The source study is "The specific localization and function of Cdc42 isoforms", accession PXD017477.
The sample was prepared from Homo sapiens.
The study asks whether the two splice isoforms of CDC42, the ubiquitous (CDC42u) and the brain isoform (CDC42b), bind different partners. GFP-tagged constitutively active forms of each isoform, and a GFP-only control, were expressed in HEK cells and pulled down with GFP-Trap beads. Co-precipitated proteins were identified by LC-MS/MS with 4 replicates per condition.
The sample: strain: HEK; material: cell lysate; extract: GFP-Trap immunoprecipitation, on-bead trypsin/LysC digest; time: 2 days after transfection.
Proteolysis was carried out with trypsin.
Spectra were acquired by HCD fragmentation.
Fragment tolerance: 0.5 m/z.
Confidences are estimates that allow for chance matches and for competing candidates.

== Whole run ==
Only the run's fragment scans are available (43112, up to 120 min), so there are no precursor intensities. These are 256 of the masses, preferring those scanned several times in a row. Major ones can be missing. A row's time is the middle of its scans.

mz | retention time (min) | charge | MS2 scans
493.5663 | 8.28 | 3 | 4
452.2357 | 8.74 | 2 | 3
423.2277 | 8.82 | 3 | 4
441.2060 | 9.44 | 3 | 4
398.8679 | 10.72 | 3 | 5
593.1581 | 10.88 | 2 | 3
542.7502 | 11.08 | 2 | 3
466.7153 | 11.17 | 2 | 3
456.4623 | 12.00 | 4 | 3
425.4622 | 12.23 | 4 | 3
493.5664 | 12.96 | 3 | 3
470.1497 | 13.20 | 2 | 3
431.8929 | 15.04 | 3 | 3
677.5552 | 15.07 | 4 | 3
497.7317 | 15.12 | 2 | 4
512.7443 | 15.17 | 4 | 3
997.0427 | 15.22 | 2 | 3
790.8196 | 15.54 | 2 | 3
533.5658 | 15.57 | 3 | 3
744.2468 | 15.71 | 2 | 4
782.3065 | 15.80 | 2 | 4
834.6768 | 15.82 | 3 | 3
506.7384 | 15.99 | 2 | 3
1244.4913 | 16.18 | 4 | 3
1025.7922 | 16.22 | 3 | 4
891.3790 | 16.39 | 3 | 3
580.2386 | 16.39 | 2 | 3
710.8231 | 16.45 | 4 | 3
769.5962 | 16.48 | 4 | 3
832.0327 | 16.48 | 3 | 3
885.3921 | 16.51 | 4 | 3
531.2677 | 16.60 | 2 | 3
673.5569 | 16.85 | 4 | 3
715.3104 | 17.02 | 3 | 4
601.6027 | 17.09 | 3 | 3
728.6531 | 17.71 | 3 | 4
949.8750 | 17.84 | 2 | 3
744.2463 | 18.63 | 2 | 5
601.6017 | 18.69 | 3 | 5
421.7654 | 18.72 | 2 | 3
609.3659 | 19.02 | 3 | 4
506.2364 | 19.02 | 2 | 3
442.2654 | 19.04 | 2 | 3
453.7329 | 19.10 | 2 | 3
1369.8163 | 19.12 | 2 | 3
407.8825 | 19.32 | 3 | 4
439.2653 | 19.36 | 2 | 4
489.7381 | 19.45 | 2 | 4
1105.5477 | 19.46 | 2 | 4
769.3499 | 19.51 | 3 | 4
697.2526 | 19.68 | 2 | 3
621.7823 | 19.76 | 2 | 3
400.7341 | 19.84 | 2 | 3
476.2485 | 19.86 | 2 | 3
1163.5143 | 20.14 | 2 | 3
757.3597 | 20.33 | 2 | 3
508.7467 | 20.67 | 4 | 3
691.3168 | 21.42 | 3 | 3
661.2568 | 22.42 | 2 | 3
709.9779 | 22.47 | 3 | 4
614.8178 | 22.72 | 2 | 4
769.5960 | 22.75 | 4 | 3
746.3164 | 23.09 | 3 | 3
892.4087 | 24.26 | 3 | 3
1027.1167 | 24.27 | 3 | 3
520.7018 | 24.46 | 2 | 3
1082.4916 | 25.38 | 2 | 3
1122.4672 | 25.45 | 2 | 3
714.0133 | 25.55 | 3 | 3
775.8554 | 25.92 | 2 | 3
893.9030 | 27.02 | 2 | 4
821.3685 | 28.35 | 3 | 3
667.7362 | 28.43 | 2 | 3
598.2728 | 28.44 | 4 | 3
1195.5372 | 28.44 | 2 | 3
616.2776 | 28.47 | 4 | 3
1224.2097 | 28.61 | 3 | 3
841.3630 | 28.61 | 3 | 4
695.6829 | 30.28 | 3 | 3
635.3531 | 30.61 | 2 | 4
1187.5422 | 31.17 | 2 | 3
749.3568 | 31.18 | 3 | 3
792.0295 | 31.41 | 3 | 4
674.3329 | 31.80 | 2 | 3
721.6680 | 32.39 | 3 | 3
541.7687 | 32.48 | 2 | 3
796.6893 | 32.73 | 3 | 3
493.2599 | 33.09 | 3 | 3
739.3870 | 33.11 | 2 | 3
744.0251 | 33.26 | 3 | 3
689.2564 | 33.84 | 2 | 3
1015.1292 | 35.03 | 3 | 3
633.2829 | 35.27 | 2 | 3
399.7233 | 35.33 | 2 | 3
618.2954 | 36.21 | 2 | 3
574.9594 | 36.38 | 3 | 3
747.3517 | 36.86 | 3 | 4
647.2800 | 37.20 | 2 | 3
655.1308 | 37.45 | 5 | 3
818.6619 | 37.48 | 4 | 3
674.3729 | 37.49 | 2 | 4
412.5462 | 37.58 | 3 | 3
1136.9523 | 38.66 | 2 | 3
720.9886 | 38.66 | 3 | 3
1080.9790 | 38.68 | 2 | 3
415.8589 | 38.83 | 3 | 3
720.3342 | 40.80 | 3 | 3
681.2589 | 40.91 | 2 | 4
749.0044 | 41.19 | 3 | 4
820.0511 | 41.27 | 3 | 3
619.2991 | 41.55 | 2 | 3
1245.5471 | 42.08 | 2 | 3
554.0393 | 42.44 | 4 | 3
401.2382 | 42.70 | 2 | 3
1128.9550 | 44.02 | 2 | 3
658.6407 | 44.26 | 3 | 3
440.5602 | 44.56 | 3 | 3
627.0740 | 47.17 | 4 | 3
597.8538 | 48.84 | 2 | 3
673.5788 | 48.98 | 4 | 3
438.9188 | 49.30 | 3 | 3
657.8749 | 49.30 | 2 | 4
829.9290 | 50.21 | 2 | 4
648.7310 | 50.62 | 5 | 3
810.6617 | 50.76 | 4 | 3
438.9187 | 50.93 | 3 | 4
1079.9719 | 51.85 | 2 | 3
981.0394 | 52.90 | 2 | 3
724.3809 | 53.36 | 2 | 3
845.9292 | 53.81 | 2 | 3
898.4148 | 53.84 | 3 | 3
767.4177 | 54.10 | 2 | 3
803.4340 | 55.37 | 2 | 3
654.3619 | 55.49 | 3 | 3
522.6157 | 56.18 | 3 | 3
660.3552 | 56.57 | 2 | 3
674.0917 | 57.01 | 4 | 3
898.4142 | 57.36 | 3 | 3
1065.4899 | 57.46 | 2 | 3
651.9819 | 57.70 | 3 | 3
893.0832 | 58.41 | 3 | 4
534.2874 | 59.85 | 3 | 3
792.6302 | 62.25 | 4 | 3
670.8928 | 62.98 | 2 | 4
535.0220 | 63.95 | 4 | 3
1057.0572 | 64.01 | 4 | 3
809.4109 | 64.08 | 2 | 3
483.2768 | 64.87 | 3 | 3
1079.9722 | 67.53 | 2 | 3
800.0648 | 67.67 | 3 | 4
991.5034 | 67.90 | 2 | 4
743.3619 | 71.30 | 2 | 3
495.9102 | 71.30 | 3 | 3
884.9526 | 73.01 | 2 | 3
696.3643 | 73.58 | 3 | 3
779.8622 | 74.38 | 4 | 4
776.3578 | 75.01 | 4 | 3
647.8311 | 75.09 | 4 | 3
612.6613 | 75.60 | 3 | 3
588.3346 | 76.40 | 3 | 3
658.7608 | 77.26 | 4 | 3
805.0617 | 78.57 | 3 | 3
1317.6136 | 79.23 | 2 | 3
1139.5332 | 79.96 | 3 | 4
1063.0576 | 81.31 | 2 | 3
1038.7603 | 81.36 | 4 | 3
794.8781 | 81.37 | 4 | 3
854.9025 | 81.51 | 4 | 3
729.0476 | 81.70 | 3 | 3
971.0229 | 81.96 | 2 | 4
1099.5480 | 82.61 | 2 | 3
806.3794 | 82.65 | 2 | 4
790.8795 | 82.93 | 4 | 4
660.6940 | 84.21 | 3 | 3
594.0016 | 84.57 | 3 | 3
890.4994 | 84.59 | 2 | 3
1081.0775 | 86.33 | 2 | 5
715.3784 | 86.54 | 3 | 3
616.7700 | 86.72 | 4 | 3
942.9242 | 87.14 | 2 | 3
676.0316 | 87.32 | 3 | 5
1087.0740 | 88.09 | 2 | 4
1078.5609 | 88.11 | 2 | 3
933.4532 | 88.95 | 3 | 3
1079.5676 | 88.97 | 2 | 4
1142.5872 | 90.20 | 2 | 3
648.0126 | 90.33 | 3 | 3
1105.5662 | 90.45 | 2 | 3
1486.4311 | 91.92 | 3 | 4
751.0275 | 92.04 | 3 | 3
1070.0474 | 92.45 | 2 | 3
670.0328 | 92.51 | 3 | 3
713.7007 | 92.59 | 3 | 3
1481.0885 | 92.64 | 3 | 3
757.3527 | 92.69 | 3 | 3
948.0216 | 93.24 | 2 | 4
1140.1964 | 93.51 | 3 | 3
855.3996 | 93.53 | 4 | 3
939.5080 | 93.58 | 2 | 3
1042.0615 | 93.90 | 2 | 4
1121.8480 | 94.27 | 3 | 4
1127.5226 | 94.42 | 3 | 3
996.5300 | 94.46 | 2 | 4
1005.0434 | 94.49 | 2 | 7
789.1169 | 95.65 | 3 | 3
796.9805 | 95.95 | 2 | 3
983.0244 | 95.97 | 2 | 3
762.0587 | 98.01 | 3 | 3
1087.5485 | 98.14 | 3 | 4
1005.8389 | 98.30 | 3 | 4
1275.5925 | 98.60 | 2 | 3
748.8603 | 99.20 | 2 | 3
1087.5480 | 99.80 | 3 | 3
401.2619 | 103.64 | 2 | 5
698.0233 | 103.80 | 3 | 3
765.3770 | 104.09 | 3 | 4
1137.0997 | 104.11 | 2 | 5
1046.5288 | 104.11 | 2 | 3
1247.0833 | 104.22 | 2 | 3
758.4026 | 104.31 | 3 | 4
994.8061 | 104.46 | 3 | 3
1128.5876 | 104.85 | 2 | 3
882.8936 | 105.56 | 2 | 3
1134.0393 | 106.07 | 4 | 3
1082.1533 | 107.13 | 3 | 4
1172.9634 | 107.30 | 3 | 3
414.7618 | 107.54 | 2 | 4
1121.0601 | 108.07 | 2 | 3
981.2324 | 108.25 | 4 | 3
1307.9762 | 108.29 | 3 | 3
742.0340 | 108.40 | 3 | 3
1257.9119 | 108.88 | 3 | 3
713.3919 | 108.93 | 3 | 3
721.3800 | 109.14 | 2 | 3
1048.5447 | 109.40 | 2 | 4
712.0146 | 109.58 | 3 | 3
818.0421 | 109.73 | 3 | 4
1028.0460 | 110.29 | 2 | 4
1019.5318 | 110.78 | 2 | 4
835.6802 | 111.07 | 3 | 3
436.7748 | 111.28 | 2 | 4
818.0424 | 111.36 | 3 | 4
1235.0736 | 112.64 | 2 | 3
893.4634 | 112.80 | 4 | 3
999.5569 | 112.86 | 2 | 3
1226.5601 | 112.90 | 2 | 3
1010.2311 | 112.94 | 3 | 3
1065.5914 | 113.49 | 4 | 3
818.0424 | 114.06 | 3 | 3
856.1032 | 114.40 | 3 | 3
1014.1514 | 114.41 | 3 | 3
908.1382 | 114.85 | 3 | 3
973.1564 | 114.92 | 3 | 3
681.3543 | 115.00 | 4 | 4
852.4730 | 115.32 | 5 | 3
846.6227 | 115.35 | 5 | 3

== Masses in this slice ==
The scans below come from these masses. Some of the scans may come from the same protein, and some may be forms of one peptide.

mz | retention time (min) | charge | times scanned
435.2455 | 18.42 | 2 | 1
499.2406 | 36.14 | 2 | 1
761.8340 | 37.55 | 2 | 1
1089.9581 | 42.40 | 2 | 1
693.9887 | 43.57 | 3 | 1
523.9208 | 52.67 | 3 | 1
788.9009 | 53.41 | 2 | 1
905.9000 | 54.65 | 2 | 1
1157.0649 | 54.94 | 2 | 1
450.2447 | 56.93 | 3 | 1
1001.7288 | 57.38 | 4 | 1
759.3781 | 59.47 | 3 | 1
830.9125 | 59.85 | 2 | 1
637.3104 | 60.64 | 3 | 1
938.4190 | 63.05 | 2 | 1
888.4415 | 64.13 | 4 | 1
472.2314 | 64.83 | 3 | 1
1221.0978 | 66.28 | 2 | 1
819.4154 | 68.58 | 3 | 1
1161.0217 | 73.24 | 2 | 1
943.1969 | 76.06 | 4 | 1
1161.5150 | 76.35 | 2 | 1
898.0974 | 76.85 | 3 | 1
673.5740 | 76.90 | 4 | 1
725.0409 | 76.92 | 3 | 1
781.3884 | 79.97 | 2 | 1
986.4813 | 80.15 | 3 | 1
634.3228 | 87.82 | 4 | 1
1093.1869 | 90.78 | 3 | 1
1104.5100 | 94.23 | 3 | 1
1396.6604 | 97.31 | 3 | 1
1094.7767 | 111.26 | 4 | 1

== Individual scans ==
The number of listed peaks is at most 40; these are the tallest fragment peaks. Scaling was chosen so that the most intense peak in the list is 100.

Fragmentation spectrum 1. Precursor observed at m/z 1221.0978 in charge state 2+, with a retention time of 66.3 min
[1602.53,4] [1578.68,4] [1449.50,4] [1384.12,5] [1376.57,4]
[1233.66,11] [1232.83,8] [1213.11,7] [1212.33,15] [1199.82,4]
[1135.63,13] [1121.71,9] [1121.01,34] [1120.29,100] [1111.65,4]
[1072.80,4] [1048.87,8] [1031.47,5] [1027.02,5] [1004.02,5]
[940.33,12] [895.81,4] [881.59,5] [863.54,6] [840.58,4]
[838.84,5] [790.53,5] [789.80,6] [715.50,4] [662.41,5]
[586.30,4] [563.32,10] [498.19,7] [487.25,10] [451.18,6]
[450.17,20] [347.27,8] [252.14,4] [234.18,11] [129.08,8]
Suggested sequence: SDPVVSYRETVSEESNVLCLSK
Probability: 90%
Source protein: Elongation factor 2 (EEF2, P13639)
Identified fragments: y20++ = 1120.29 | y4 = 450.17 | prec-H2O++ = 1212.33 | b17++ = 940.33 | b11 = 1233.66 | y2 = 234.18 | y5 = 563.32 | y10 = 1121.71 | y3 = 347.27 | y1-H2O = 129.08 | b5 = 498.19 | y8 = 863.54 | y4 13C = 451.18 | y6 = 662.41 | b14 = 1578.68

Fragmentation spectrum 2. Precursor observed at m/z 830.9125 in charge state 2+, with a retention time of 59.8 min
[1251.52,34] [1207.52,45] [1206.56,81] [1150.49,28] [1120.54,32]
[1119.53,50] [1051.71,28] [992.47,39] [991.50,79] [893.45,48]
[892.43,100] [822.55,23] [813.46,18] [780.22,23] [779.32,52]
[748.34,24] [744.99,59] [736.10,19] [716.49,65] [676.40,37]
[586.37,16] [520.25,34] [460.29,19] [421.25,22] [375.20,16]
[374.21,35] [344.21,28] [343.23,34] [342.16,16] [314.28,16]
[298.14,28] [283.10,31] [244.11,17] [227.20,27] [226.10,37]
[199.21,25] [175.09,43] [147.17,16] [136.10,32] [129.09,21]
Suggested sequence: TAGPQSQVLCGVVMDR
Probability: 90%
Source protein: Alpha-adducin (ADD1, P35611)
Identified fragments: y8 = 892.43 | y11 = 1206.56 | y9 = 991.50 | y13++ = 716.49 | y14++ = 744.99 | y7 = 779.32 | y10 = 1119.53 | y8 13C = 893.45 | y11 13C = 1207.52 | y1 = 175.09 | y9 13C = 992.47 | y6 = 676.40 | y4 = 520.25 | y10 13C = 1120.54 | y7 13C = 780.22 | y3 = 421.25 | y14-H2O++ = 736.10

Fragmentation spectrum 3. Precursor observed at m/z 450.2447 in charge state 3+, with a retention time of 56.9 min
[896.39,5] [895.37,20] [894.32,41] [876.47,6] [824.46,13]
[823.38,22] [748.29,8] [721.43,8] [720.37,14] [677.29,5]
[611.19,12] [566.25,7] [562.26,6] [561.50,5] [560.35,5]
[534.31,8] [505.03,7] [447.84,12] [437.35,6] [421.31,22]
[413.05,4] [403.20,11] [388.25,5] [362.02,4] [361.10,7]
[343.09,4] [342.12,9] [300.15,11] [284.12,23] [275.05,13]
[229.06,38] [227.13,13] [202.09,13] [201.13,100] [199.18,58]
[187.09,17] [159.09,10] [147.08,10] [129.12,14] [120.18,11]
Suggested sequence: LLDIACWIHHK
Probability: 90%
Source protein: Cathepsin D (CTSD, P07339)
Identified fragments: a2 = 199.18 | y7 = 894.32 | y2 = 284.12 | y3 = 421.31 | y6 = 823.38 | y7 13C = 895.37 | y1-H2O = 129.12 | y5 = 720.37 | y6 13C = 824.46 | b2 = 227.13 | y7++ = 447.84 | y3-H2O = 403.20 | y1 = 147.08 | imm(W) = 159.09 | b3 = 342.12 | y4 = 534.31 | y5 13C = 721.43 | y9++ = 562.26 | b4-H2O = 437.35

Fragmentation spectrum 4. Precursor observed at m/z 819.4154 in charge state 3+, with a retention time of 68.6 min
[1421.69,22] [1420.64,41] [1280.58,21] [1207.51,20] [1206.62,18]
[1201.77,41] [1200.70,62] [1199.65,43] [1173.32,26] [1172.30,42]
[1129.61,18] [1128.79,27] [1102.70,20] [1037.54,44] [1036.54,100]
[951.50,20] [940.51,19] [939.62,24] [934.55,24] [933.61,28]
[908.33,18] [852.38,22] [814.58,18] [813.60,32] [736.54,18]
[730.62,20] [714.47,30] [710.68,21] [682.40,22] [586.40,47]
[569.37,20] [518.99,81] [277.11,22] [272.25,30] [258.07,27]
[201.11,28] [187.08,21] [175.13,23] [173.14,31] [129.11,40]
Suggested sequence: ISFELMREPCITPSGITYDRK
Probability: 90%
Source protein: E3 ubiquitin-protein ligase CHIP (STUB1, Q9UNE7)
Identified fragments: y9 = 1036.54 | y9++ = 518.99 | y9 13C = 1037.54 | y20++ = 1172.30 | b12 = 1420.64 | y1-H2O = 129.11 | prec-H2O+++ = 813.60 | a2 = 173.14 | b2 = 201.11 | y19++ = 1128.79 | y8 = 939.62 | b12 13C = 1421.69 | y7 = 852.38 | y5 = 682.40 | b12++ = 710.68 | y10++ = 569.37 | b10 = 1206.62

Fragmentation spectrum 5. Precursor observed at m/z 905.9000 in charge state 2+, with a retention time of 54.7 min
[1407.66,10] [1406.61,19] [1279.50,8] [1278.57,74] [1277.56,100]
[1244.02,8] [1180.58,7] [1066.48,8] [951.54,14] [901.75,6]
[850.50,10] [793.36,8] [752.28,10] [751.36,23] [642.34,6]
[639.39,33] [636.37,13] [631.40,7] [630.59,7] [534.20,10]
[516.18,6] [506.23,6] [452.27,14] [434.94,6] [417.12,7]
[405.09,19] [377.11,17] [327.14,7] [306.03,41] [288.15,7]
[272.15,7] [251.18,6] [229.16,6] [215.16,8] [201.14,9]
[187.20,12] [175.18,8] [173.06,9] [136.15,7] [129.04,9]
Suggested sequence: SCDVEPNDTVDALYNR
Probability: 90%
Source protein: Mitochondrial 10-formyltetrahydrofolate dehydrogenase (ALDH1L2, Q3SY69)
Identified fragments: y11 = 1277.56 | y11 13C = 1278.57 | b3 = 306.03 | y11++ = 639.39 | y6 = 751.36 | b4 = 405.09 | y12 = 1406.61 | a4 = 377.11 | y8 = 951.54 | y3 = 452.27 | y5 = 636.37 | y7 = 850.50 | y6 13C = 752.28 | b5 = 534.20 | y12 13C = 1407.66 | b2-H2O = 173.06 | y9 = 1066.48 | y1 = 175.18 | imm(Y) = 136.15 | y10 = 1180.58 | b3-H2O = 288.15 | y2-NH3 = 272.15 | b5-H2O = 516.18 | a5 = 506.23

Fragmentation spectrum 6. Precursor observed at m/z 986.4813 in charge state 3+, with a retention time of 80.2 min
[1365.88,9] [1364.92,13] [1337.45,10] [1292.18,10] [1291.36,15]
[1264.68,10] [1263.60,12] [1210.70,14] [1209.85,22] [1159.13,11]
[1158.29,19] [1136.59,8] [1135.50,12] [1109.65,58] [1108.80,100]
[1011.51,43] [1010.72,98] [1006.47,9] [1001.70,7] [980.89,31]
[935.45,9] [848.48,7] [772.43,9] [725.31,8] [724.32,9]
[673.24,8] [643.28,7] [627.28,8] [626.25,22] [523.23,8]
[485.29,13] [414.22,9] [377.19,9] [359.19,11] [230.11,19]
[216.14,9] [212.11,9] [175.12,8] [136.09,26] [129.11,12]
Suggested sequence: QTFYCVPVPGESTWVKEAYVNANQAR
Probability: 90%
Source protein: Mini-chromosome maintenance complex-binding protein (MCMBP, Q9BTE3)
Identified fragments: y20++ = 1108.80 | y18++ = 1010.72 | prec-H2O+++ = 980.89 | imm(Y) = 136.09 | y22++ = 1209.85 | b5-NH3 = 626.25 | b2 = 230.11 | y21++ = 1158.29 | y23++ = 1291.36 | y24++ = 1364.92 | y10 = 1135.50 | y11 = 1263.60 | b3-H2O = 359.19 | y11 13C = 1264.68 | b2-H2O = 212.11 | b3 = 377.19 | b6-H2O = 724.32 | y8 = 935.45 | y9 = 1006.47 | y7 = 772.43 | y10 13C = 1136.59 | b5-NH3 13C = 627.28 | y6 = 673.24 | y1 = 175.12 | b4-NH3 = 523.23 | y18-H2O++ = 1001.70 | b5 = 643.28

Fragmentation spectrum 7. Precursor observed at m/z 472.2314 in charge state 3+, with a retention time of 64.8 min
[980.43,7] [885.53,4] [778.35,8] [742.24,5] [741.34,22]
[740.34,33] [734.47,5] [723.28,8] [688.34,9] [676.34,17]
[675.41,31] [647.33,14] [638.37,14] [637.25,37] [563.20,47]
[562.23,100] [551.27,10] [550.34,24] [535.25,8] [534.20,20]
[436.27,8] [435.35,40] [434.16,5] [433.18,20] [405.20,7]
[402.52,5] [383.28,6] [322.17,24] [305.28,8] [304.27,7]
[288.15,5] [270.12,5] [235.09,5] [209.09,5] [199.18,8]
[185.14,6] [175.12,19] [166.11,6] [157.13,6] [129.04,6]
Suggested sequence: RFEELCSDLFR
Probability: 90%
Source protein: Heat shock 70 kDa protein 1A (HSPA1A, P0DMV8) (or a close relative)
Identified fragments: b4 = 562.23 | b4 13C = 563.20 | y3 = 435.35 | y5 = 637.25 | y6 = 740.34 | b5 = 675.41 | y2 = 322.17 | y4 = 550.34 | a4 = 534.20 | b3 or b7++ = 433.18 | y1 = 175.12 | b5 13C = 676.34 | y5 13C = 638.37 | a5 = 647.33 | y4 13C = 551.27 | b6 = 778.35 | y3 13C = 436.27 | y6-NH3 = 723.28 | b8 = 980.43 | a3 = 405.20 | y1-H2O = 157.13 | a1 = 129.04

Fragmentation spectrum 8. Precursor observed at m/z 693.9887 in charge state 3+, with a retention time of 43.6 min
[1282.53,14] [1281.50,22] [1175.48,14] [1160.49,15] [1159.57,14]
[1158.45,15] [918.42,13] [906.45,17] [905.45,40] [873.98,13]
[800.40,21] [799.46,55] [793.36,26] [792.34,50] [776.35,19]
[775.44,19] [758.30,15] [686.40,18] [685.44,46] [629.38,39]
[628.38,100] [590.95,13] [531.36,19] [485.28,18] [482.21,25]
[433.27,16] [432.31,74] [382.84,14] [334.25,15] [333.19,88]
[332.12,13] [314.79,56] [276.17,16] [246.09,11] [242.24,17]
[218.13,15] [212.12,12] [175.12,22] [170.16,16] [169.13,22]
Suggested sequence: NM[+15.9949]VHPNVICD[-18.0106]GCNGPVVGTR
Probability: 30%
Source protein: Sequestosome-1 (SQSTM1, Q13501), if the peptide is right
Identified fragments: y6 = 628.38 | y3 = 333.19 | y4 = 432.31 | y6++ = 314.79 | y8 = 799.46 | y16++ = 792.34 | y7 = 685.44 | y6 13C = 629.38 | b12 = 1281.50 | y1 = 175.12 | y8 13C = 800.40 | y5 = 531.36 | b15++ = 775.44 | y2 = 276.17 | y4 13C = 433.27 | b11-H2O = 1160.49 | b12 13C = 1282.53

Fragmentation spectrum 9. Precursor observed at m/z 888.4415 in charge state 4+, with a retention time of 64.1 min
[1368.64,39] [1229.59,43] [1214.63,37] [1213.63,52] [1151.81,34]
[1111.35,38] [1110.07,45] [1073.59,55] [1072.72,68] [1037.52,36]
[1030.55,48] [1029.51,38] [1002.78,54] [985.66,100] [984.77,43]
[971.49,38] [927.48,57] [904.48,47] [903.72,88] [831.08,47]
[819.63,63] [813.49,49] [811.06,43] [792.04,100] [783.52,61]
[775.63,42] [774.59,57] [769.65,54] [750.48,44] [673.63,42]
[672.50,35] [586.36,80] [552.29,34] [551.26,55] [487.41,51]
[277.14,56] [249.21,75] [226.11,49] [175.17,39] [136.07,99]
Suggested sequence: VNPSDRYHLMPIITPAYPQQNSTYNVSTSTR
Probability: 90%
Source protein: Poly(A) polymerase gamma (PAPOLG, Q9BWT3)
Identified fragments: y14++ = 792.04 | imm(Y) = 136.07 | b16++ = 903.72 | b14++ = 819.63 | y8 = 927.48 | y5 = 551.26 | b10 = 1213.63 | y11 = 1229.59 | y1 = 175.17 | b10 13C = 1214.63

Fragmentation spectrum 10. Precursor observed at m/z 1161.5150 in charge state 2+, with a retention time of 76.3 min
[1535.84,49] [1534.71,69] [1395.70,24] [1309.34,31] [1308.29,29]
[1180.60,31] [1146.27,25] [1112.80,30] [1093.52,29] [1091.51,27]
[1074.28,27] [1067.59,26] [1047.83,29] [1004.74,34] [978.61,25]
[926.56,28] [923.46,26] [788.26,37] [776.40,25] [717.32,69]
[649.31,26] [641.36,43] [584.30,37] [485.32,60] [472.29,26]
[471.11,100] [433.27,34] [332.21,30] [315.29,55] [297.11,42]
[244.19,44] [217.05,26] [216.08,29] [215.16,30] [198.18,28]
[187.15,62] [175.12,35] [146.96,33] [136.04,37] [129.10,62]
Suggested sequence: EPFDLGEPEQSN[+0.9840]GGFPCTTAPK
Probability: 90%
Source protein: Endophilin-A2 (SH3GL1, Q99961)
Identified fragments: b4-H2O = 471.11 | y15 = 1534.71 | y7 = 717.32 | y1-H2O = 129.10 | y3 = 315.29 | y15 13C = 1535.84 | y2 = 244.19 | b6-H2O = 641.36 | y3-H2O = 297.11 | b5-H2O = 584.30 | b7 = 788.26 | y1 = 146.96 | y12 = 1180.60 | y13 = 1308.29 | y11 = 1093.52 | b4-H2O 13C = 472.29 | y10 = 978.61

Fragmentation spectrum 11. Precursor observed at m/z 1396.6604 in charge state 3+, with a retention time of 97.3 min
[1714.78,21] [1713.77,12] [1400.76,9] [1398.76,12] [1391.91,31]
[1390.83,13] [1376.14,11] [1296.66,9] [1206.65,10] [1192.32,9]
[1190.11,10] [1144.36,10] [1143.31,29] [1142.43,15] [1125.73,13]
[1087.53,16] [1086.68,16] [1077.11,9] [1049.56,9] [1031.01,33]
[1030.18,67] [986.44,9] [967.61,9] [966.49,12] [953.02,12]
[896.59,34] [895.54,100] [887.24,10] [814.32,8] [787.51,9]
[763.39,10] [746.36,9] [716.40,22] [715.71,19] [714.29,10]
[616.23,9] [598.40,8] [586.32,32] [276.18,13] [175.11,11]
Suggested sequence: SNTGGQAFPQCVFDHWQILPGDPFDNSSRPSQVVAETR
Probability: 90%
Source protein: Elongation factor 2 (EEF2, P13639)
Identified fragments: y16++ = 895.54 | y19++ = 1030.18 | y21++ = 1143.31 | y20++ = 1086.68 | y10 or b21++ = 1142.43 | y10-NH3 = 1125.73 | prec-H2O+++ = 1390.83 | y2 = 276.18 | y30++ = 1713.77 | y1 = 175.11 | b8 = 763.39 | b8-NH3 = 746.36 | b7 = 616.23 | y9 = 986.44 | b7-H2O = 598.40

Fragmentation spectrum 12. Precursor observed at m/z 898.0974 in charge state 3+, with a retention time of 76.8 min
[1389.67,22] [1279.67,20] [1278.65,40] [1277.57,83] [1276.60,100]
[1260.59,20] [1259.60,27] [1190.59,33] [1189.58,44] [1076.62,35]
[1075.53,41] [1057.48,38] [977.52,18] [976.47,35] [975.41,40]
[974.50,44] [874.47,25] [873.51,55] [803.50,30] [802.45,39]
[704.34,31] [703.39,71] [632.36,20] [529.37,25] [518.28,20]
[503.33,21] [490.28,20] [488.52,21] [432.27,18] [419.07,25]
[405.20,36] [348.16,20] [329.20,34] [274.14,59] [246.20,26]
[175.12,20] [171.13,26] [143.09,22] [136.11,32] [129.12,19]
Suggested sequence: unidentified

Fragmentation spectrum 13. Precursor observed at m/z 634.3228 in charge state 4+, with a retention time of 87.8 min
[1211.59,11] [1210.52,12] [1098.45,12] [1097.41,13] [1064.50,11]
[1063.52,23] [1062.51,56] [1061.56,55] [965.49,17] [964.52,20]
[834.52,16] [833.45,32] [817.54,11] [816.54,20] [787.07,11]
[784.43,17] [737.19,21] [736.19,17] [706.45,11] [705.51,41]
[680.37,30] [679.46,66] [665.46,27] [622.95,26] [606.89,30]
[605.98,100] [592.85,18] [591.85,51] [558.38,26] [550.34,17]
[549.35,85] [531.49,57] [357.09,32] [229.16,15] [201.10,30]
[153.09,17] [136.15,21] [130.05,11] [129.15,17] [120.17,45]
Suggested sequence: KVEAAHCAACDLFIPMQFGIIQK selected as M+1
Probability: 65%
Could also be: KVEAAHCAACDLFIPMQ[+0.9840]FGIIQK (20%)
Source protein: A-kinase anchor protein 8-like (AKAP8L, Q9ULX6)
Identified fragments (first sequence): y9++ = 531.49 | y9 = 1061.56 | imm(F) = 120.17 | y6 = 705.51 | b3 = 357.09 | y7 = 833.45 | y5 = 558.38 | b14++ = 737.19 | y8 = 964.52 | y7-NH3 = 816.54 | y1-H2O or y2-H2O++ = 129.15 | y7 13C = 834.52 | y7-NH3 13C = 817.54 | y6 13C = 706.45

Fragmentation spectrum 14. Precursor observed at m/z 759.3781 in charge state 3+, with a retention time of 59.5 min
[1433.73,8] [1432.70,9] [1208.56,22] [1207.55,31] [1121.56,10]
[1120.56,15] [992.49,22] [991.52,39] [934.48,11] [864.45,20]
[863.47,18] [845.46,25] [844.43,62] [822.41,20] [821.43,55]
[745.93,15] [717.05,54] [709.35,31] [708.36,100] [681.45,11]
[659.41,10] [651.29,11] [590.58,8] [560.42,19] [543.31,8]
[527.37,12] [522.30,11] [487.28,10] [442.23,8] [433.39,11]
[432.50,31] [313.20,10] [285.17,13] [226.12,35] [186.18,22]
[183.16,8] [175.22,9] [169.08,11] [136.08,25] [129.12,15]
Suggested sequence: GQVKNPGYPQSEGLLGECMIR
Probability: 90%
Source protein: Endophilin-A2 (SH3GL1, Q99961)
Identified fragments: y6 = 708.36 | b8 = 844.43 | y7 = 821.43 | y13++ = 717.05 | y9 = 991.52 | y11 = 1207.55 | y6 13C = 709.35 | imm(Y) = 136.08 | b8 13C = 845.46 | y11 13C = 1208.56 | b2 = 186.18 | y9 13C = 992.49 | y7 13C = 822.41 | y10 = 1120.56 | b3 = 285.17 | b5 = 527.37 | b2-NH3 = 169.08 | y4 = 522.30 | b7 = 681.45 | y8 = 934.48 | y5 = 651.29 | y10 13C = 1121.56 | y12-H2O++ = 659.41 | y13 = 1432.70 | y1 = 175.22 | y13 13C = 1433.73

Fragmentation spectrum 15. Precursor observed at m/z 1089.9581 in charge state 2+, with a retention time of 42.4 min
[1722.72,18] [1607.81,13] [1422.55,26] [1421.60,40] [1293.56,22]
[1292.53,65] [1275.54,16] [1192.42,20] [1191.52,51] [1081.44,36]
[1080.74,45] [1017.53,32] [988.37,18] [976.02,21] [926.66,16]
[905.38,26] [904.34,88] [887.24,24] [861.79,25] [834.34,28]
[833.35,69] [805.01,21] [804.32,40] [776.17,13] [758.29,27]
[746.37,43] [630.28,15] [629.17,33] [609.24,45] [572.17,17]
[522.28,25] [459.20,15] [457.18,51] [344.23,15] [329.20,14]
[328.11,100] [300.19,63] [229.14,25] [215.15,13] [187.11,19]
Suggested sequence: [+42.0106]-ADVEDGEETCALASHSGSSGSK
Probability: 90%
Source protein: RING-box protein 2 (RNF7, Q9UBF6)
Identified fragments: b3 = 328.11 | y10 = 904.34 | y9 = 833.35 | y14 = 1292.53 | a3 = 300.19 | b4 = 457.18 | y13 = 1191.52 | prec-H2O++ = 1080.74 | y7 = 609.24 | y8 = 746.37 | y15 = 1421.60 | y17++ = 804.32 | b6 = 629.17 | y11 = 1017.53 | y9 13C = 834.34 | b7 = 758.29 | y10 13C = 905.38 | y15 13C = 1422.55 | y6 = 522.28 | b2 = 229.14 | y18++ = 861.79 | b8 = 887.24 | y14 13C = 1293.56 | y20++ = 976.02 | y13 13C = 1192.42 | b9 = 988.37 | y18 = 1722.72 | b5 = 572.17 | y19++ = 926.66 | b12 or y14-NH3 = 1275.54 | b6 13C = 630.28 | y17 = 1607.81 | y16++ = 776.17

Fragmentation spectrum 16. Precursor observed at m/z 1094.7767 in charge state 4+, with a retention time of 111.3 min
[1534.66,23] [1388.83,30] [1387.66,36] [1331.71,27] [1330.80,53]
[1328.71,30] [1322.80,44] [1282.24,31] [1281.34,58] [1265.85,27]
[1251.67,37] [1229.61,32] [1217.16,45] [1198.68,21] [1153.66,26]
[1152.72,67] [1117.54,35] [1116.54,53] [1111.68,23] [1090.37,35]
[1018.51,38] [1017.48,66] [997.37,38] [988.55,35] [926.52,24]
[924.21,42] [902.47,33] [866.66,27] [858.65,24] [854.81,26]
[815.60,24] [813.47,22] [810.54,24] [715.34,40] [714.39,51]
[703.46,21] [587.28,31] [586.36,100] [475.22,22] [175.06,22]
Suggested sequence: FEESKEVAETSMHNLLETDIEQVSQ(+0.98)LSALVDAQLDYHR
Probability: 45%
Could also be: FEESKEVAETSMHNLLETDIEQ(+0.98)VSQLSALVDAQLDYHR (20%); FEESKEVAETSMHN(+0.98)LLETDIEQVSQLSALVDAQLDYHR (10%)
Source protein: Endophilin-A2 (SH3GL1, Q99961), if the peptide is right
Identified fragments (first sequence): b20++ = 1152.72 | y8 = 1017.48 | b22++ = 1281.34 | y9 = 1116.54 | b23++ = 1330.80 | b21++ = 1217.16 | y23++ = 1322.80 | b26+++ = 997.37 | y8 13C = 1018.51 | y12 = 1387.66 | y9 13C = 1117.54 | prec-H2O++++ = 1090.37 | y7 = 902.47 | y10 = 1229.61 | y12 13C = 1388.83 | y22++ = 1265.85 | b15++ = 866.66 | b22+++ = 854.81 | y14++ = 815.60 | b14++ = 810.54 | y6-H2O = 813.47 | y3 = 475.22 | y1 = 175.06 | y5 = 703.46

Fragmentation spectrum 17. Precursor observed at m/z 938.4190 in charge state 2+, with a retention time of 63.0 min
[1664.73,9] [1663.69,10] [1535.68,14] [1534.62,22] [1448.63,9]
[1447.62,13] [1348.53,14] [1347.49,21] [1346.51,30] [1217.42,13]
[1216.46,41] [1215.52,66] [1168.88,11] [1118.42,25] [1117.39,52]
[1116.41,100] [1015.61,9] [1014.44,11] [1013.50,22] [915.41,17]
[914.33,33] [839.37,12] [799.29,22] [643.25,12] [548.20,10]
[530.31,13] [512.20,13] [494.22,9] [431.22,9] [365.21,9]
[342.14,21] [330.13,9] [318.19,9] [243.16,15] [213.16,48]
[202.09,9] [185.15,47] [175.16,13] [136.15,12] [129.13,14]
Suggested sequence: VLESTMVCVDNSEYMR
Probability: 90%
Source protein: 26S proteasome non-ATPase regulatory subunit 4 (PSMD4, P55036)
Identified fragments: y9 = 1116.41 | y10 = 1215.52 | y9 13C = 1117.39 | b2 = 213.16 | a2 = 185.15 | y10 13C = 1216.46 | y7 = 914.33 | y11 = 1346.51 | y8 = 1013.50 | y6 = 799.29 | y13 = 1534.62 | y11 13C = 1347.49 | b3 = 342.14 | y7 13C = 915.41 | y13 13C = 1535.68 | b5-H2O = 512.20 | b5 = 530.31 | y1 = 175.16 | y12 = 1447.62 | imm(Y) = 136.15 | b6-H2O = 643.25 | y8 13C = 1014.44 | y14 = 1663.69 | y14 13C = 1664.73 | y12 13C = 1448.63

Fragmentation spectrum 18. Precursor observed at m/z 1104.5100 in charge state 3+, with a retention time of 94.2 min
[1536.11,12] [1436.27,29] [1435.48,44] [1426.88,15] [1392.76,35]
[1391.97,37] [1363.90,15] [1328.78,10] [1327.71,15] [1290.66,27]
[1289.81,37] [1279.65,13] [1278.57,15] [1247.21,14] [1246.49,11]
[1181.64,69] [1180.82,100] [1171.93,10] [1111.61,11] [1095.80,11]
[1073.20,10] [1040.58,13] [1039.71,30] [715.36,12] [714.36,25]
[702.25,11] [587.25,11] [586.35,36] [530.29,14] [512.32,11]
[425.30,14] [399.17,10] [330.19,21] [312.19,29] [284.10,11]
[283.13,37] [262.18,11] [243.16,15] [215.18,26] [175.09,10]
Suggested sequence: ELSLSGFS[-18.0106]M[+15.9949]PGKPGVVCVEGPQSACEEFWSR
Probability: 35%
Source protein: RWD domain-containing protein 2B (RWDD2B, P57060), if the peptide is right
Identified fragments: y27++ = 1435.48 | y24++ = 1289.81 | y26++ = 1391.97 | b3-H2O = 312.19 | a2 = 215.18 | b3 = 330.19 | b2 = 243.16 | b4-H2O = 425.30 | b5 = 530.29 | b5-H2O = 512.32 | y2 = 262.18 | y20-H2O++ = 1095.80 | y1 = 175.09

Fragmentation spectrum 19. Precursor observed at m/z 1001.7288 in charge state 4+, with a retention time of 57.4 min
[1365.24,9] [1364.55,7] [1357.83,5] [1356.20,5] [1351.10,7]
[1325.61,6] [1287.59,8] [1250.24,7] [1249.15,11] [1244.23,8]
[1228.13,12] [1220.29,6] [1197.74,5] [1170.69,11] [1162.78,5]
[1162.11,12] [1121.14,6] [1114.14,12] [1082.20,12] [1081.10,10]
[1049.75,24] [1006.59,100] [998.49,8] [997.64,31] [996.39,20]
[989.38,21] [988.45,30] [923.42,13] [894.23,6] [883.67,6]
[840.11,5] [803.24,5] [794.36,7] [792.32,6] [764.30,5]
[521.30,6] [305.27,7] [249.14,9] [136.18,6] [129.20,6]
Suggested sequence: EGNRDTSLDFRPVVSPANGVEGVRVDQDDDQDSSSLK
Probability: 90%
Source protein: RING finger protein 214 (RNF214, Q8ND24)
Identified fragments: y28+++ or b19++ = 1006.59 | prec-H2O++++ = 997.64 | b9 = 988.45 | b9 13C = 989.38 | y18++ = 996.39 | b26+++ = 923.42 | b32+++ = 1162.11 | y20++ = 1082.20 | b35+++ = 1249.15 | b30+++ = 1081.10 | y1-H2O = 129.20 | b21++ = 1121.14 | y5 = 521.30 | y7 = 764.30

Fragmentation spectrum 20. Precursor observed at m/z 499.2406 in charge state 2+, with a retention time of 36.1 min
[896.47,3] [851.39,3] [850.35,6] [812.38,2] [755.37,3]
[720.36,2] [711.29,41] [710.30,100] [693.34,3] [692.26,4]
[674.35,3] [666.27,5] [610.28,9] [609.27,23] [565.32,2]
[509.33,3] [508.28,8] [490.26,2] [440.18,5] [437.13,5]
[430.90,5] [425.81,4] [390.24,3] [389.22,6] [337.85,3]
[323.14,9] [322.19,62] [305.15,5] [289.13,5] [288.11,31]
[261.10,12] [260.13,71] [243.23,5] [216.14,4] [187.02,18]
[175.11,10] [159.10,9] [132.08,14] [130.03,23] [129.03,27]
Suggested sequence: TWTTADFR
Probability: 99%
Source protein: A-kinase anchor protein 8-like (AKAP8L, Q9ULX6)
Identified fragments: y6 = 710.30 | a2 = 260.13 | y2 = 322.19 | y6 13C = 711.29 | b2 = 288.11 | y5 = 609.27 | y1 = 175.11 | imm(W) = 159.10 | y5 13C = 610.28 | y4 = 508.28 | b3 = 389.22 | y3 = 437.13 | y6-H2O = 692.26 | y4 13C = 509.33 | y7 = 896.47

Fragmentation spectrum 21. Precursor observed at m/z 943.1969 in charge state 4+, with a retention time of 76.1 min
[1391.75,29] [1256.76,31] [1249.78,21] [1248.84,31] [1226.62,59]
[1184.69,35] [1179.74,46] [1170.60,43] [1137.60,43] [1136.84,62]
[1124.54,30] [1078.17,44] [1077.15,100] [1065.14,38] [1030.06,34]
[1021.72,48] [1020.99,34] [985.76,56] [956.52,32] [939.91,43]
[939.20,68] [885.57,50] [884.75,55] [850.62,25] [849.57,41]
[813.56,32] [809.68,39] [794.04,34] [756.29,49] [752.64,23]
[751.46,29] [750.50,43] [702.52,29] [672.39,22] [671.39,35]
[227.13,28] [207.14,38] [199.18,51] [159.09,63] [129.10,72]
Suggested sequence: SFKDNDFGILHETLPEEVGHLSFNSSSSSEANFK
Probability: 90%
Source protein: HAUS augmin-like complex subunit 6 (HAUS6, Q7Z4H7)
Identified fragments: y20++ = 1077.15 | y1-H2O = 129.10 | y31+++ = 1136.84 | y21+++ or b20+++ = 756.29 | b14++ = 809.68 | a2 = 207.14 | b19++ = 1065.14 | b21+++ = 794.04 | y9 = 956.52 | y23++ = 1248.84 | b20-H2O++ or y21-H2O++ = 1124.54 | y13 = 1391.75 | b12++ = 702.52

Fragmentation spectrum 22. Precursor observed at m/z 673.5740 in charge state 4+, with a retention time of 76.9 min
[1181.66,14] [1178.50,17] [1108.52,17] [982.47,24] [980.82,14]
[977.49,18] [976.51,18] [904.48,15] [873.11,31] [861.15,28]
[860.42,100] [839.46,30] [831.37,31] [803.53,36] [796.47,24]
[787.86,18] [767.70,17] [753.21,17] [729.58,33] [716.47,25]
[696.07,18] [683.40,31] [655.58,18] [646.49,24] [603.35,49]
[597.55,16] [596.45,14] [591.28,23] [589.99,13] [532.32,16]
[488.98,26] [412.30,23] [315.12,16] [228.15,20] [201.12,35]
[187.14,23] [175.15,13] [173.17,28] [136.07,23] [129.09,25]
Suggested sequence: ISMFCHVEPEQVICVHDVSSIYR
Probability: 90%
Source protein: CTP synthase 1 (CTPS1, P17812)
Identified fragments: y22+++ = 860.42 | b2 = 201.12 | y15++ = 873.11 | y21+++ = 831.37 | y7 = 839.46 | a2 = 173.17 | y8++ = 488.98 | y11++ = 646.49 | imm(Y) = 136.07 | y12++ = 696.07 | y8 = 976.51 | y10 = 1178.50 | y1 = 175.15 | y10++ = 589.99

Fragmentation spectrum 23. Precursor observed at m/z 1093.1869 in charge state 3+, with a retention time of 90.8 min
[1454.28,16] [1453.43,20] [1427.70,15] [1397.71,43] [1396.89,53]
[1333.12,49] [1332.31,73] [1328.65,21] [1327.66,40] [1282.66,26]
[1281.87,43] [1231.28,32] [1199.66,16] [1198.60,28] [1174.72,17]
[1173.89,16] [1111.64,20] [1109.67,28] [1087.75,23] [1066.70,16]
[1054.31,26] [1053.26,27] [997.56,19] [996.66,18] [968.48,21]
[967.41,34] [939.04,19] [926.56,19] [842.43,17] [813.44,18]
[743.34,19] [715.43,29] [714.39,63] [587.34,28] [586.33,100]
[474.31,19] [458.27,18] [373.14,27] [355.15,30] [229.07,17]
Suggested sequence: LDGSLETTNEILDSASHDCPLVTQTYGAAAGK
Probability: 90%
Source protein: WD repeat domain phosphoinositide-interacting protein 2 (WIPI2, Q9Y4P8)
Identified fragments: y26++ = 1332.31 | y27++ = 1396.89 | y25++ = 1281.87 | y10 = 967.41 | y24++ = 1231.28 | b4-H2O = 355.15 | y22++ = 1109.67 | y21++ = 1053.26 | b4 = 373.14 | y10 13C = 968.48 | y28++ = 1453.43 | y19++ = 939.04 | y6 = 474.31 | a5 = 458.27 | y20++ = 996.66 | b2 = 229.07 | y11 = 1066.70

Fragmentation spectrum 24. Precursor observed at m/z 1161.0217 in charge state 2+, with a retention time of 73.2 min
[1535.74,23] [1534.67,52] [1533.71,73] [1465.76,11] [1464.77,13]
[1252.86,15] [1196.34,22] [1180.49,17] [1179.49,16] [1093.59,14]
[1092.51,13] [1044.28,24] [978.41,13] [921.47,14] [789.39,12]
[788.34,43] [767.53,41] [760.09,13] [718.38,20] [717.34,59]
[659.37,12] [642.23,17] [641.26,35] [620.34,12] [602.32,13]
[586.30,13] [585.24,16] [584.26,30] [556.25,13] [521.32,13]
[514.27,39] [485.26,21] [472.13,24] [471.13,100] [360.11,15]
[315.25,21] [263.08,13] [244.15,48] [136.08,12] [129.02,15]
Relative to scan 10, the neutral mass is about 0.99 Da lighter. Shared peaks include that scan's b7, y2, y3, y7 and y10.
Suggested sequence: EPFDLGEPEQSNGGFPCTTAPK
Probability: 90%
Source protein: Endophilin-A2 (SH3GL1, Q99961)
Identified fragments: b4-H2O = 471.13 | y15 = 1533.71 | y7 = 717.34 | y15 13C = 1534.67 | y2 = 244.15 | b7 = 788.34 | y15++ = 767.53 | b6-H2O = 641.26 | b5-H2O = 584.26 | b4-H2O 13C = 472.13 | y3 = 315.25 | y7 13C = 718.38 | b6-H2O 13C = 642.23 | y12 = 1179.49 | y1-H2O = 129.02 | y9 = 921.47 | y10 = 978.41 | b5 = 602.32 | y11 = 1092.51 | b7 13C = 789.39 | y6 = 620.34 | b6 = 659.37

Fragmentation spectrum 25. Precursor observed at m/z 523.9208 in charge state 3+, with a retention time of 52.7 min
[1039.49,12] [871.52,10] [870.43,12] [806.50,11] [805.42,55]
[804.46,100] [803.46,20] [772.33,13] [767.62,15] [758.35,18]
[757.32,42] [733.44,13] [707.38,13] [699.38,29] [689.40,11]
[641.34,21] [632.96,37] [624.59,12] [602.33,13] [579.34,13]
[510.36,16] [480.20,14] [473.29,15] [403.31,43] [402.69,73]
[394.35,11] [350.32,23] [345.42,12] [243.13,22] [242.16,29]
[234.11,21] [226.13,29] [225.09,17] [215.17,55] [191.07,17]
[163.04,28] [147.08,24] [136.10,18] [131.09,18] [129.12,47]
Suggested sequence: SCDPKGPLMMYISK
Probability: 90%
Source protein: Elongation factor 2 (EEF2, P13639)
Identified fragments: y1-H2O = 129.12 | b4 = 403.31 | y11++ = 632.96 | a2 = 163.04 | y1 = 147.08 | y5 = 641.34 | y2 = 234.11 | imm(Y) = 136.10 | b2 = 191.07 | y4 = 510.36 | y6 = 772.33 | y9 = 1039.49

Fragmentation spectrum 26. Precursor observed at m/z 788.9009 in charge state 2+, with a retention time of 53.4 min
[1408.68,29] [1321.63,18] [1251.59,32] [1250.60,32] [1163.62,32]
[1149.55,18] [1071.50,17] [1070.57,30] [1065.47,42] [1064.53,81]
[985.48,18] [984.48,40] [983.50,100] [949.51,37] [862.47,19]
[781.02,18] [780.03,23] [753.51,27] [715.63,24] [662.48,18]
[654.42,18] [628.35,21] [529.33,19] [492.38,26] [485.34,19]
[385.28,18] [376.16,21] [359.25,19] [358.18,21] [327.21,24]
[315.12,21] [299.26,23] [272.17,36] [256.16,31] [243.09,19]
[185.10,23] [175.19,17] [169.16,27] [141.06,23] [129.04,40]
Suggested sequence: APSASVDSSLYNLPR
Probability: 99%
Source protein: GRB2-associated-binding protein 1 (GAB1, Q13480)
Identified fragments: y9 = 1064.53 | y9 13C = 1065.47 | y8 = 949.51 | y2 = 272.17 | y11 = 1250.60 | y10 = 1163.62 | y11 13C = 1251.59 | b3 = 256.16 | y13 = 1408.68 | y14++ = 753.51 | b2 = 169.16 | b4 = 327.21 | a4 = 299.26 | a2 = 141.06 | prec-H2O++ = 780.03 | b7 = 628.35 | a6 = 485.34 | y7 = 862.47 | y5 = 662.48 | y12 = 1321.63 | y3 = 385.28 | y1 = 175.19

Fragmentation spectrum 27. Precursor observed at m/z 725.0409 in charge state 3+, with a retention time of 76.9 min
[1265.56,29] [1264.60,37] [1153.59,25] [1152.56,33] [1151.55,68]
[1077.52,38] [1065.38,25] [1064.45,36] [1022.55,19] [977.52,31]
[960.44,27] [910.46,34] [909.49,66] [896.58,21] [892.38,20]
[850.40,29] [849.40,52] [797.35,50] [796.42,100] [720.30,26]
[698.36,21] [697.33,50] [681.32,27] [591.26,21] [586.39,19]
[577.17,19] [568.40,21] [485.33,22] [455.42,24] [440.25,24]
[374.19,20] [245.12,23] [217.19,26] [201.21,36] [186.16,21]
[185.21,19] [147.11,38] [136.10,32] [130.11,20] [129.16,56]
Suggested sequence: DLKPENVLLSSQEEDCLIK
Probability: 90%
Source protein: Serine/threonine-protein kinase Chk2 (CHEK2, O96017)
Identified fragments: b7 = 796.42 | y10 = 1151.55 | b8 = 909.49 | y1-H2O = 129.16 | y7 = 849.40 | b6 = 697.33 | b7 13C = 797.35 | y1 = 147.11 | y11 = 1264.60 | a2 = 201.21 | y9 = 1064.45 | b8 13C = 910.46 | y10 13C = 1152.56 | y8 = 977.52 | y7 13C = 850.40 | y11 13C = 1265.56 | y8-NH3 = 960.44 | y6 = 720.30 | y9 13C = 1065.38 | b8++ = 455.42 | y5 = 591.26 | b6 13C = 698.36 | b9 = 1022.55

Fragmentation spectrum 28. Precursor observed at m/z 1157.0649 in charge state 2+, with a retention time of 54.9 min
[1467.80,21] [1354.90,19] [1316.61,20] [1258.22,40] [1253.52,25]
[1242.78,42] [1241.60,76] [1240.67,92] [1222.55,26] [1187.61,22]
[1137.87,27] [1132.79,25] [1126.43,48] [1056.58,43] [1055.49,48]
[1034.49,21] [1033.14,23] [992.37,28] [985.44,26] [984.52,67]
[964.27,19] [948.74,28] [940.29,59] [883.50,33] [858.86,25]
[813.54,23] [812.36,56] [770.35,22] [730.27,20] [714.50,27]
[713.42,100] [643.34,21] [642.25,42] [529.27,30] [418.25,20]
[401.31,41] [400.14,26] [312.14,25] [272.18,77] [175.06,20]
Suggested sequence: ASTASPCNNNINAATAVALQEPR
Probability: 90%
Source protein: La-related protein 4 (LARP4, Q71RC2)
Identified fragments: y6 = 713.42 | y12 = 1240.67 | y2 = 272.18 | y12 13C = 1241.60 | y9 = 984.52 | y7 = 812.36 | y10 = 1055.49 | y11 = 1126.43 | y5 = 642.25 | y3 = 401.31 | y8 = 883.50 | y4 = 529.27 | y18++ = 948.74 | y19++ = 992.37 | y6 13C = 714.50 | y9 13C = 985.44 | y12-H2O = 1222.55 | b5-H2O = 400.14 | y7 13C = 813.54 | b12 = 1187.61 | y5 13C = 643.34 | y14 = 1467.80 | y1 = 175.06 | b5 = 418.25

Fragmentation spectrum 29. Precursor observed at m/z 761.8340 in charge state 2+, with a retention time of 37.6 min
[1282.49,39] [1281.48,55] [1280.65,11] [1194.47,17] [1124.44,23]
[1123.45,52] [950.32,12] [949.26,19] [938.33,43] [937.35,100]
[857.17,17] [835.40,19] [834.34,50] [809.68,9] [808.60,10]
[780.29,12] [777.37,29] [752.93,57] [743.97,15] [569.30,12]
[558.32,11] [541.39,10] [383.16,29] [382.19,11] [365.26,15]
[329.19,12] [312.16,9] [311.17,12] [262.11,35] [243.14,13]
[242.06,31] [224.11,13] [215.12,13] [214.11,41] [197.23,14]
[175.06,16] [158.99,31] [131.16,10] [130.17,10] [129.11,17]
Suggested sequence: QLSAWCGPSSEDSR
Probability: 90%
Source protein: Ribonucleases P/MRP protein subunit POP1 (POP1, Q99575)
Identified fragments: y9 = 937.35 | prec-H2O++ = 752.93 | y12 = 1281.48 | y10 = 1123.45 | y8 = 834.34 | y9 13C = 938.33 | a2 = 214.11 | y12 13C = 1282.49 | y2 = 262.11 | imm(W) = 158.99 | b2 = 242.06 | y7 = 777.37 | b4-NH3 = 383.16 | y10 13C = 1124.44 | y8 13C = 835.40 | y11 = 1194.47 | y1 = 175.06 | b2-H2O = 224.11 | b3-H2O = 311.17 | b5-NH3 = 569.30 | b3 = 329.19 | b4-H2O = 382.19 | a5 = 558.32

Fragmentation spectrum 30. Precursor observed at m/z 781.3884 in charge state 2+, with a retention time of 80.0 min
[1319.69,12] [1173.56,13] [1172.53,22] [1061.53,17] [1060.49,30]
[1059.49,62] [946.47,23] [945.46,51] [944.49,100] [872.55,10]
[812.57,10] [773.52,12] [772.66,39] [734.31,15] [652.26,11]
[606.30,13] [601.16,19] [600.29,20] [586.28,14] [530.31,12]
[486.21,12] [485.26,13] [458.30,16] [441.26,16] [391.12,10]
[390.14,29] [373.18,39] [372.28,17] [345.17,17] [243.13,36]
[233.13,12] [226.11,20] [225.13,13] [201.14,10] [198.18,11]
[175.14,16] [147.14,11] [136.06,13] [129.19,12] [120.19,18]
Suggested sequence: QNFIDPLQNLCEK
Probability: 90%
Source protein: Endophilin-A2 (SH3GL1, Q99961)
Identified fragments: y8 = 944.49 | y9 = 1059.49 | y8 13C = 945.46 | b3-NH3 = 373.18 | prec-H2O++ = 772.66 | b2 = 243.13 | y9 13C = 1060.49 | b3 = 390.14 | y10 = 1172.53 | b2-NH3 = 226.11 | b5-H2O = 600.29 | imm(F) = 120.19 | b3-H2O = 372.28 | y6 = 734.31 | b4-H2O = 485.26 | y5 = 606.30 | y10 13C = 1173.56 | b2-H2O = 225.13 | y9++ = 530.31 | y11 = 1319.69 | y1 = 147.14 | b3 13C = 391.12

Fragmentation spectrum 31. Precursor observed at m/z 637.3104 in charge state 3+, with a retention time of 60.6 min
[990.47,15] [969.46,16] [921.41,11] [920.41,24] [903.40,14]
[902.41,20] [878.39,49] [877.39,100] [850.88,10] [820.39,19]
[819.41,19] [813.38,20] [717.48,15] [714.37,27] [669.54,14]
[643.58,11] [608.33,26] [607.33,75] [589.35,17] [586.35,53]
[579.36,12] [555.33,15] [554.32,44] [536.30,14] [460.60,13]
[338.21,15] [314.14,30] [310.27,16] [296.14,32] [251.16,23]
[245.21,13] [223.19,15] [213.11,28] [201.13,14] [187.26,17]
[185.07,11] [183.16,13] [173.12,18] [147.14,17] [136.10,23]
Suggested sequence: HISPTAPDTLGCYPFYK
Probability: 90%
Source protein: DNA polymerase delta subunit 2 (POLD2, P49005)
Identified fragments: y7 = 877.39 | b6 = 607.33 | y7 13C = 878.39 | y4 = 554.32 | b6 13C = 608.33 | b9 = 920.41 | imm(Y) = 136.10 | b2 = 251.16 | b9-H2O = 902.41 | y6 = 820.39 | b8 = 819.41 | b6-H2O = 589.35 | y1 = 147.14 | y2 = 310.27 | b3 = 338.21 | a2 = 223.19 | y5 = 717.48 | y8 = 990.47 | y4 13C = 555.33 | b5 = 536.30 | b9-H2O 13C = 903.40 | b9++ = 460.60 | a6 = 579.36 | b9 13C = 921.41

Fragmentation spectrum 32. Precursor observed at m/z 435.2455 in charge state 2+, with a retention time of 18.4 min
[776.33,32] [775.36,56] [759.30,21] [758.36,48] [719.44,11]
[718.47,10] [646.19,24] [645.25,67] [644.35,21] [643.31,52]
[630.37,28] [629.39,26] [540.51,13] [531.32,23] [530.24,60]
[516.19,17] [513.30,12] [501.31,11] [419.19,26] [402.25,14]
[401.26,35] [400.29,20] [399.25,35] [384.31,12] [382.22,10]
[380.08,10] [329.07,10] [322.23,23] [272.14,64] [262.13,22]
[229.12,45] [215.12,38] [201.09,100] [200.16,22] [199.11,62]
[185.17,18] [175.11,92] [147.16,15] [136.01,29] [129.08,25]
Suggested sequence: SSPKTPPR
Probability: 80%
Source protein: GRB2-associated-binding protein 1 (GAB1, Q13480), if the peptide is right
Identified fragments: y1 or b2 = 175.11 | y2 or b3 = 272.14 | a2 = 147.16 | b5 = 501.31 | b4-H2O = 382.22

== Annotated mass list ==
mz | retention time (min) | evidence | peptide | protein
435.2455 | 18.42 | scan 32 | SSPKTPPR (uncertain) | GAB1, if the peptide is right
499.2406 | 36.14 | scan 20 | TWTTADFR | AKAP8L
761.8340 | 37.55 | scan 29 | QLSAWCGPSSEDSR | POP1
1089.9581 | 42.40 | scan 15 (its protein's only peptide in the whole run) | [+42.0106]-ADVEDGEETCALASHSGSSGSK | RNF7 (rests on one peptide)
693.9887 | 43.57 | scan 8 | NM[+15.9949]VHPNVICD[-18.0106]GCNGPVVGTR (only a guess) | SQSTM1, if the peptide is right
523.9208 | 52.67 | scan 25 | SCDPKGPLMMYISK | EEF2
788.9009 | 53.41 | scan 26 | APSASVDSSLYNLPR | GAB1
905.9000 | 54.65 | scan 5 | SCDVEPNDTVDALYNR | ALDH1L2
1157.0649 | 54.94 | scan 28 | ASTASPCNNNINAATAVALQEPR | LARP4
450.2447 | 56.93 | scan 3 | LLDIACWIHHK | CTSD
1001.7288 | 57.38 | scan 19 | EGNRDTSLDFRPVVSPANGVEGVRVDQDDDQDSSSLK | RNF214
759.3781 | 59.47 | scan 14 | GQVKNPGYPQSEGLLGECMIR | SH3GL1
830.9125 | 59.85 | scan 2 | TAGPQSQVLCGVVMDR | ADD1
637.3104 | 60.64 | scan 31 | HISPTAPDTLGCYPFYK | POLD2
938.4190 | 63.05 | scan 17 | VLESTMVCVDNSEYMR | PSMD4
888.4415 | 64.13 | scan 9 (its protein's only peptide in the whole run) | VNPSDRYHLMPIITPAYPQQNSTYNVSTSTR | PAPOLG (rests on one peptide)
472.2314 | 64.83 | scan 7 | RFEELCSDLFR | HSPA1A (or a close relative)
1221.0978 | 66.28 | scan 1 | SDPVVSYRETVSEESNVLCLSK | EEF2
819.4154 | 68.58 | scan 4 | ISFELMREPCITPSGITYDRK | STUB1
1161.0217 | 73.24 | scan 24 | EPFDLGEPEQSNGGFPCTTAPK | SH3GL1
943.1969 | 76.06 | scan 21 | SFKDNDFGILHETLPEEVGHLSFNSSSSSEANFK | HAUS6
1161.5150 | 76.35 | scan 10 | EPFDLGEPEQSN[+0.9840]GGFPCTTAPK | SH3GL1
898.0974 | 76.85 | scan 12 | no label | -
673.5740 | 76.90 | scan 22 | ISMFCHVEPEQVICVHDVSSIYR | CTPS1
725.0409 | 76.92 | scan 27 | DLKPENVLLSSQEEDCLIK | CHEK2
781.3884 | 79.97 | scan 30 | QNFIDPLQNLCEK | SH3GL1
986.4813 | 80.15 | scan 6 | QTFYCVPVPGESTWVKEAYVNANQAR | MCMBP
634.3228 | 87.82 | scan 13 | KVEAAHCAACDLFIPMQFGIIQK selected as M+1 (uncertain) | AKAP8L
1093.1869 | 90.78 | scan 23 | LDGSLETTNEILDSASHDCPLVTQTYGAAAGK | WIPI2
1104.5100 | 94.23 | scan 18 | ELSLSGFS[-18.0106]M[+15.9949]PGKPGVVCVEGPQSACEEFWSR (only a guess) | RWDD2B, if the peptide is right
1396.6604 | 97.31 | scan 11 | SNTGGQAFPQCVFDHWQILPGDPFDNSSRPSQVVAETR | EEF2
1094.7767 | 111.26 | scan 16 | FEESKEVAETSMHNLLETDIEQVSQ(+0.98)LSALVDAQLDYHR (only a guess) | SH3GL1, if the peptide is right

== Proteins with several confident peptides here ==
- Scans 1, 11 and 25: 3 peptides of Elongation factor 2 (EEF2, P13639). These scans cover residues 387-400, 573-594 and 802-839 of its 858 residues.
- Scans 10, 14, 24 and 30: 3 peptides of Endophilin-A2 (SH3GL1, Q99961). These scans cover residues 79-99, 137-149 and 261-282 of its 368 residues. Scan 16 may belong here too.
- Scans 13 and 20: 2 peptides of A-kinase anchor protein 8-like (AKAP8L, Q9ULX6). These scans cover residues 265-272 and 478-500 of its 646 residues.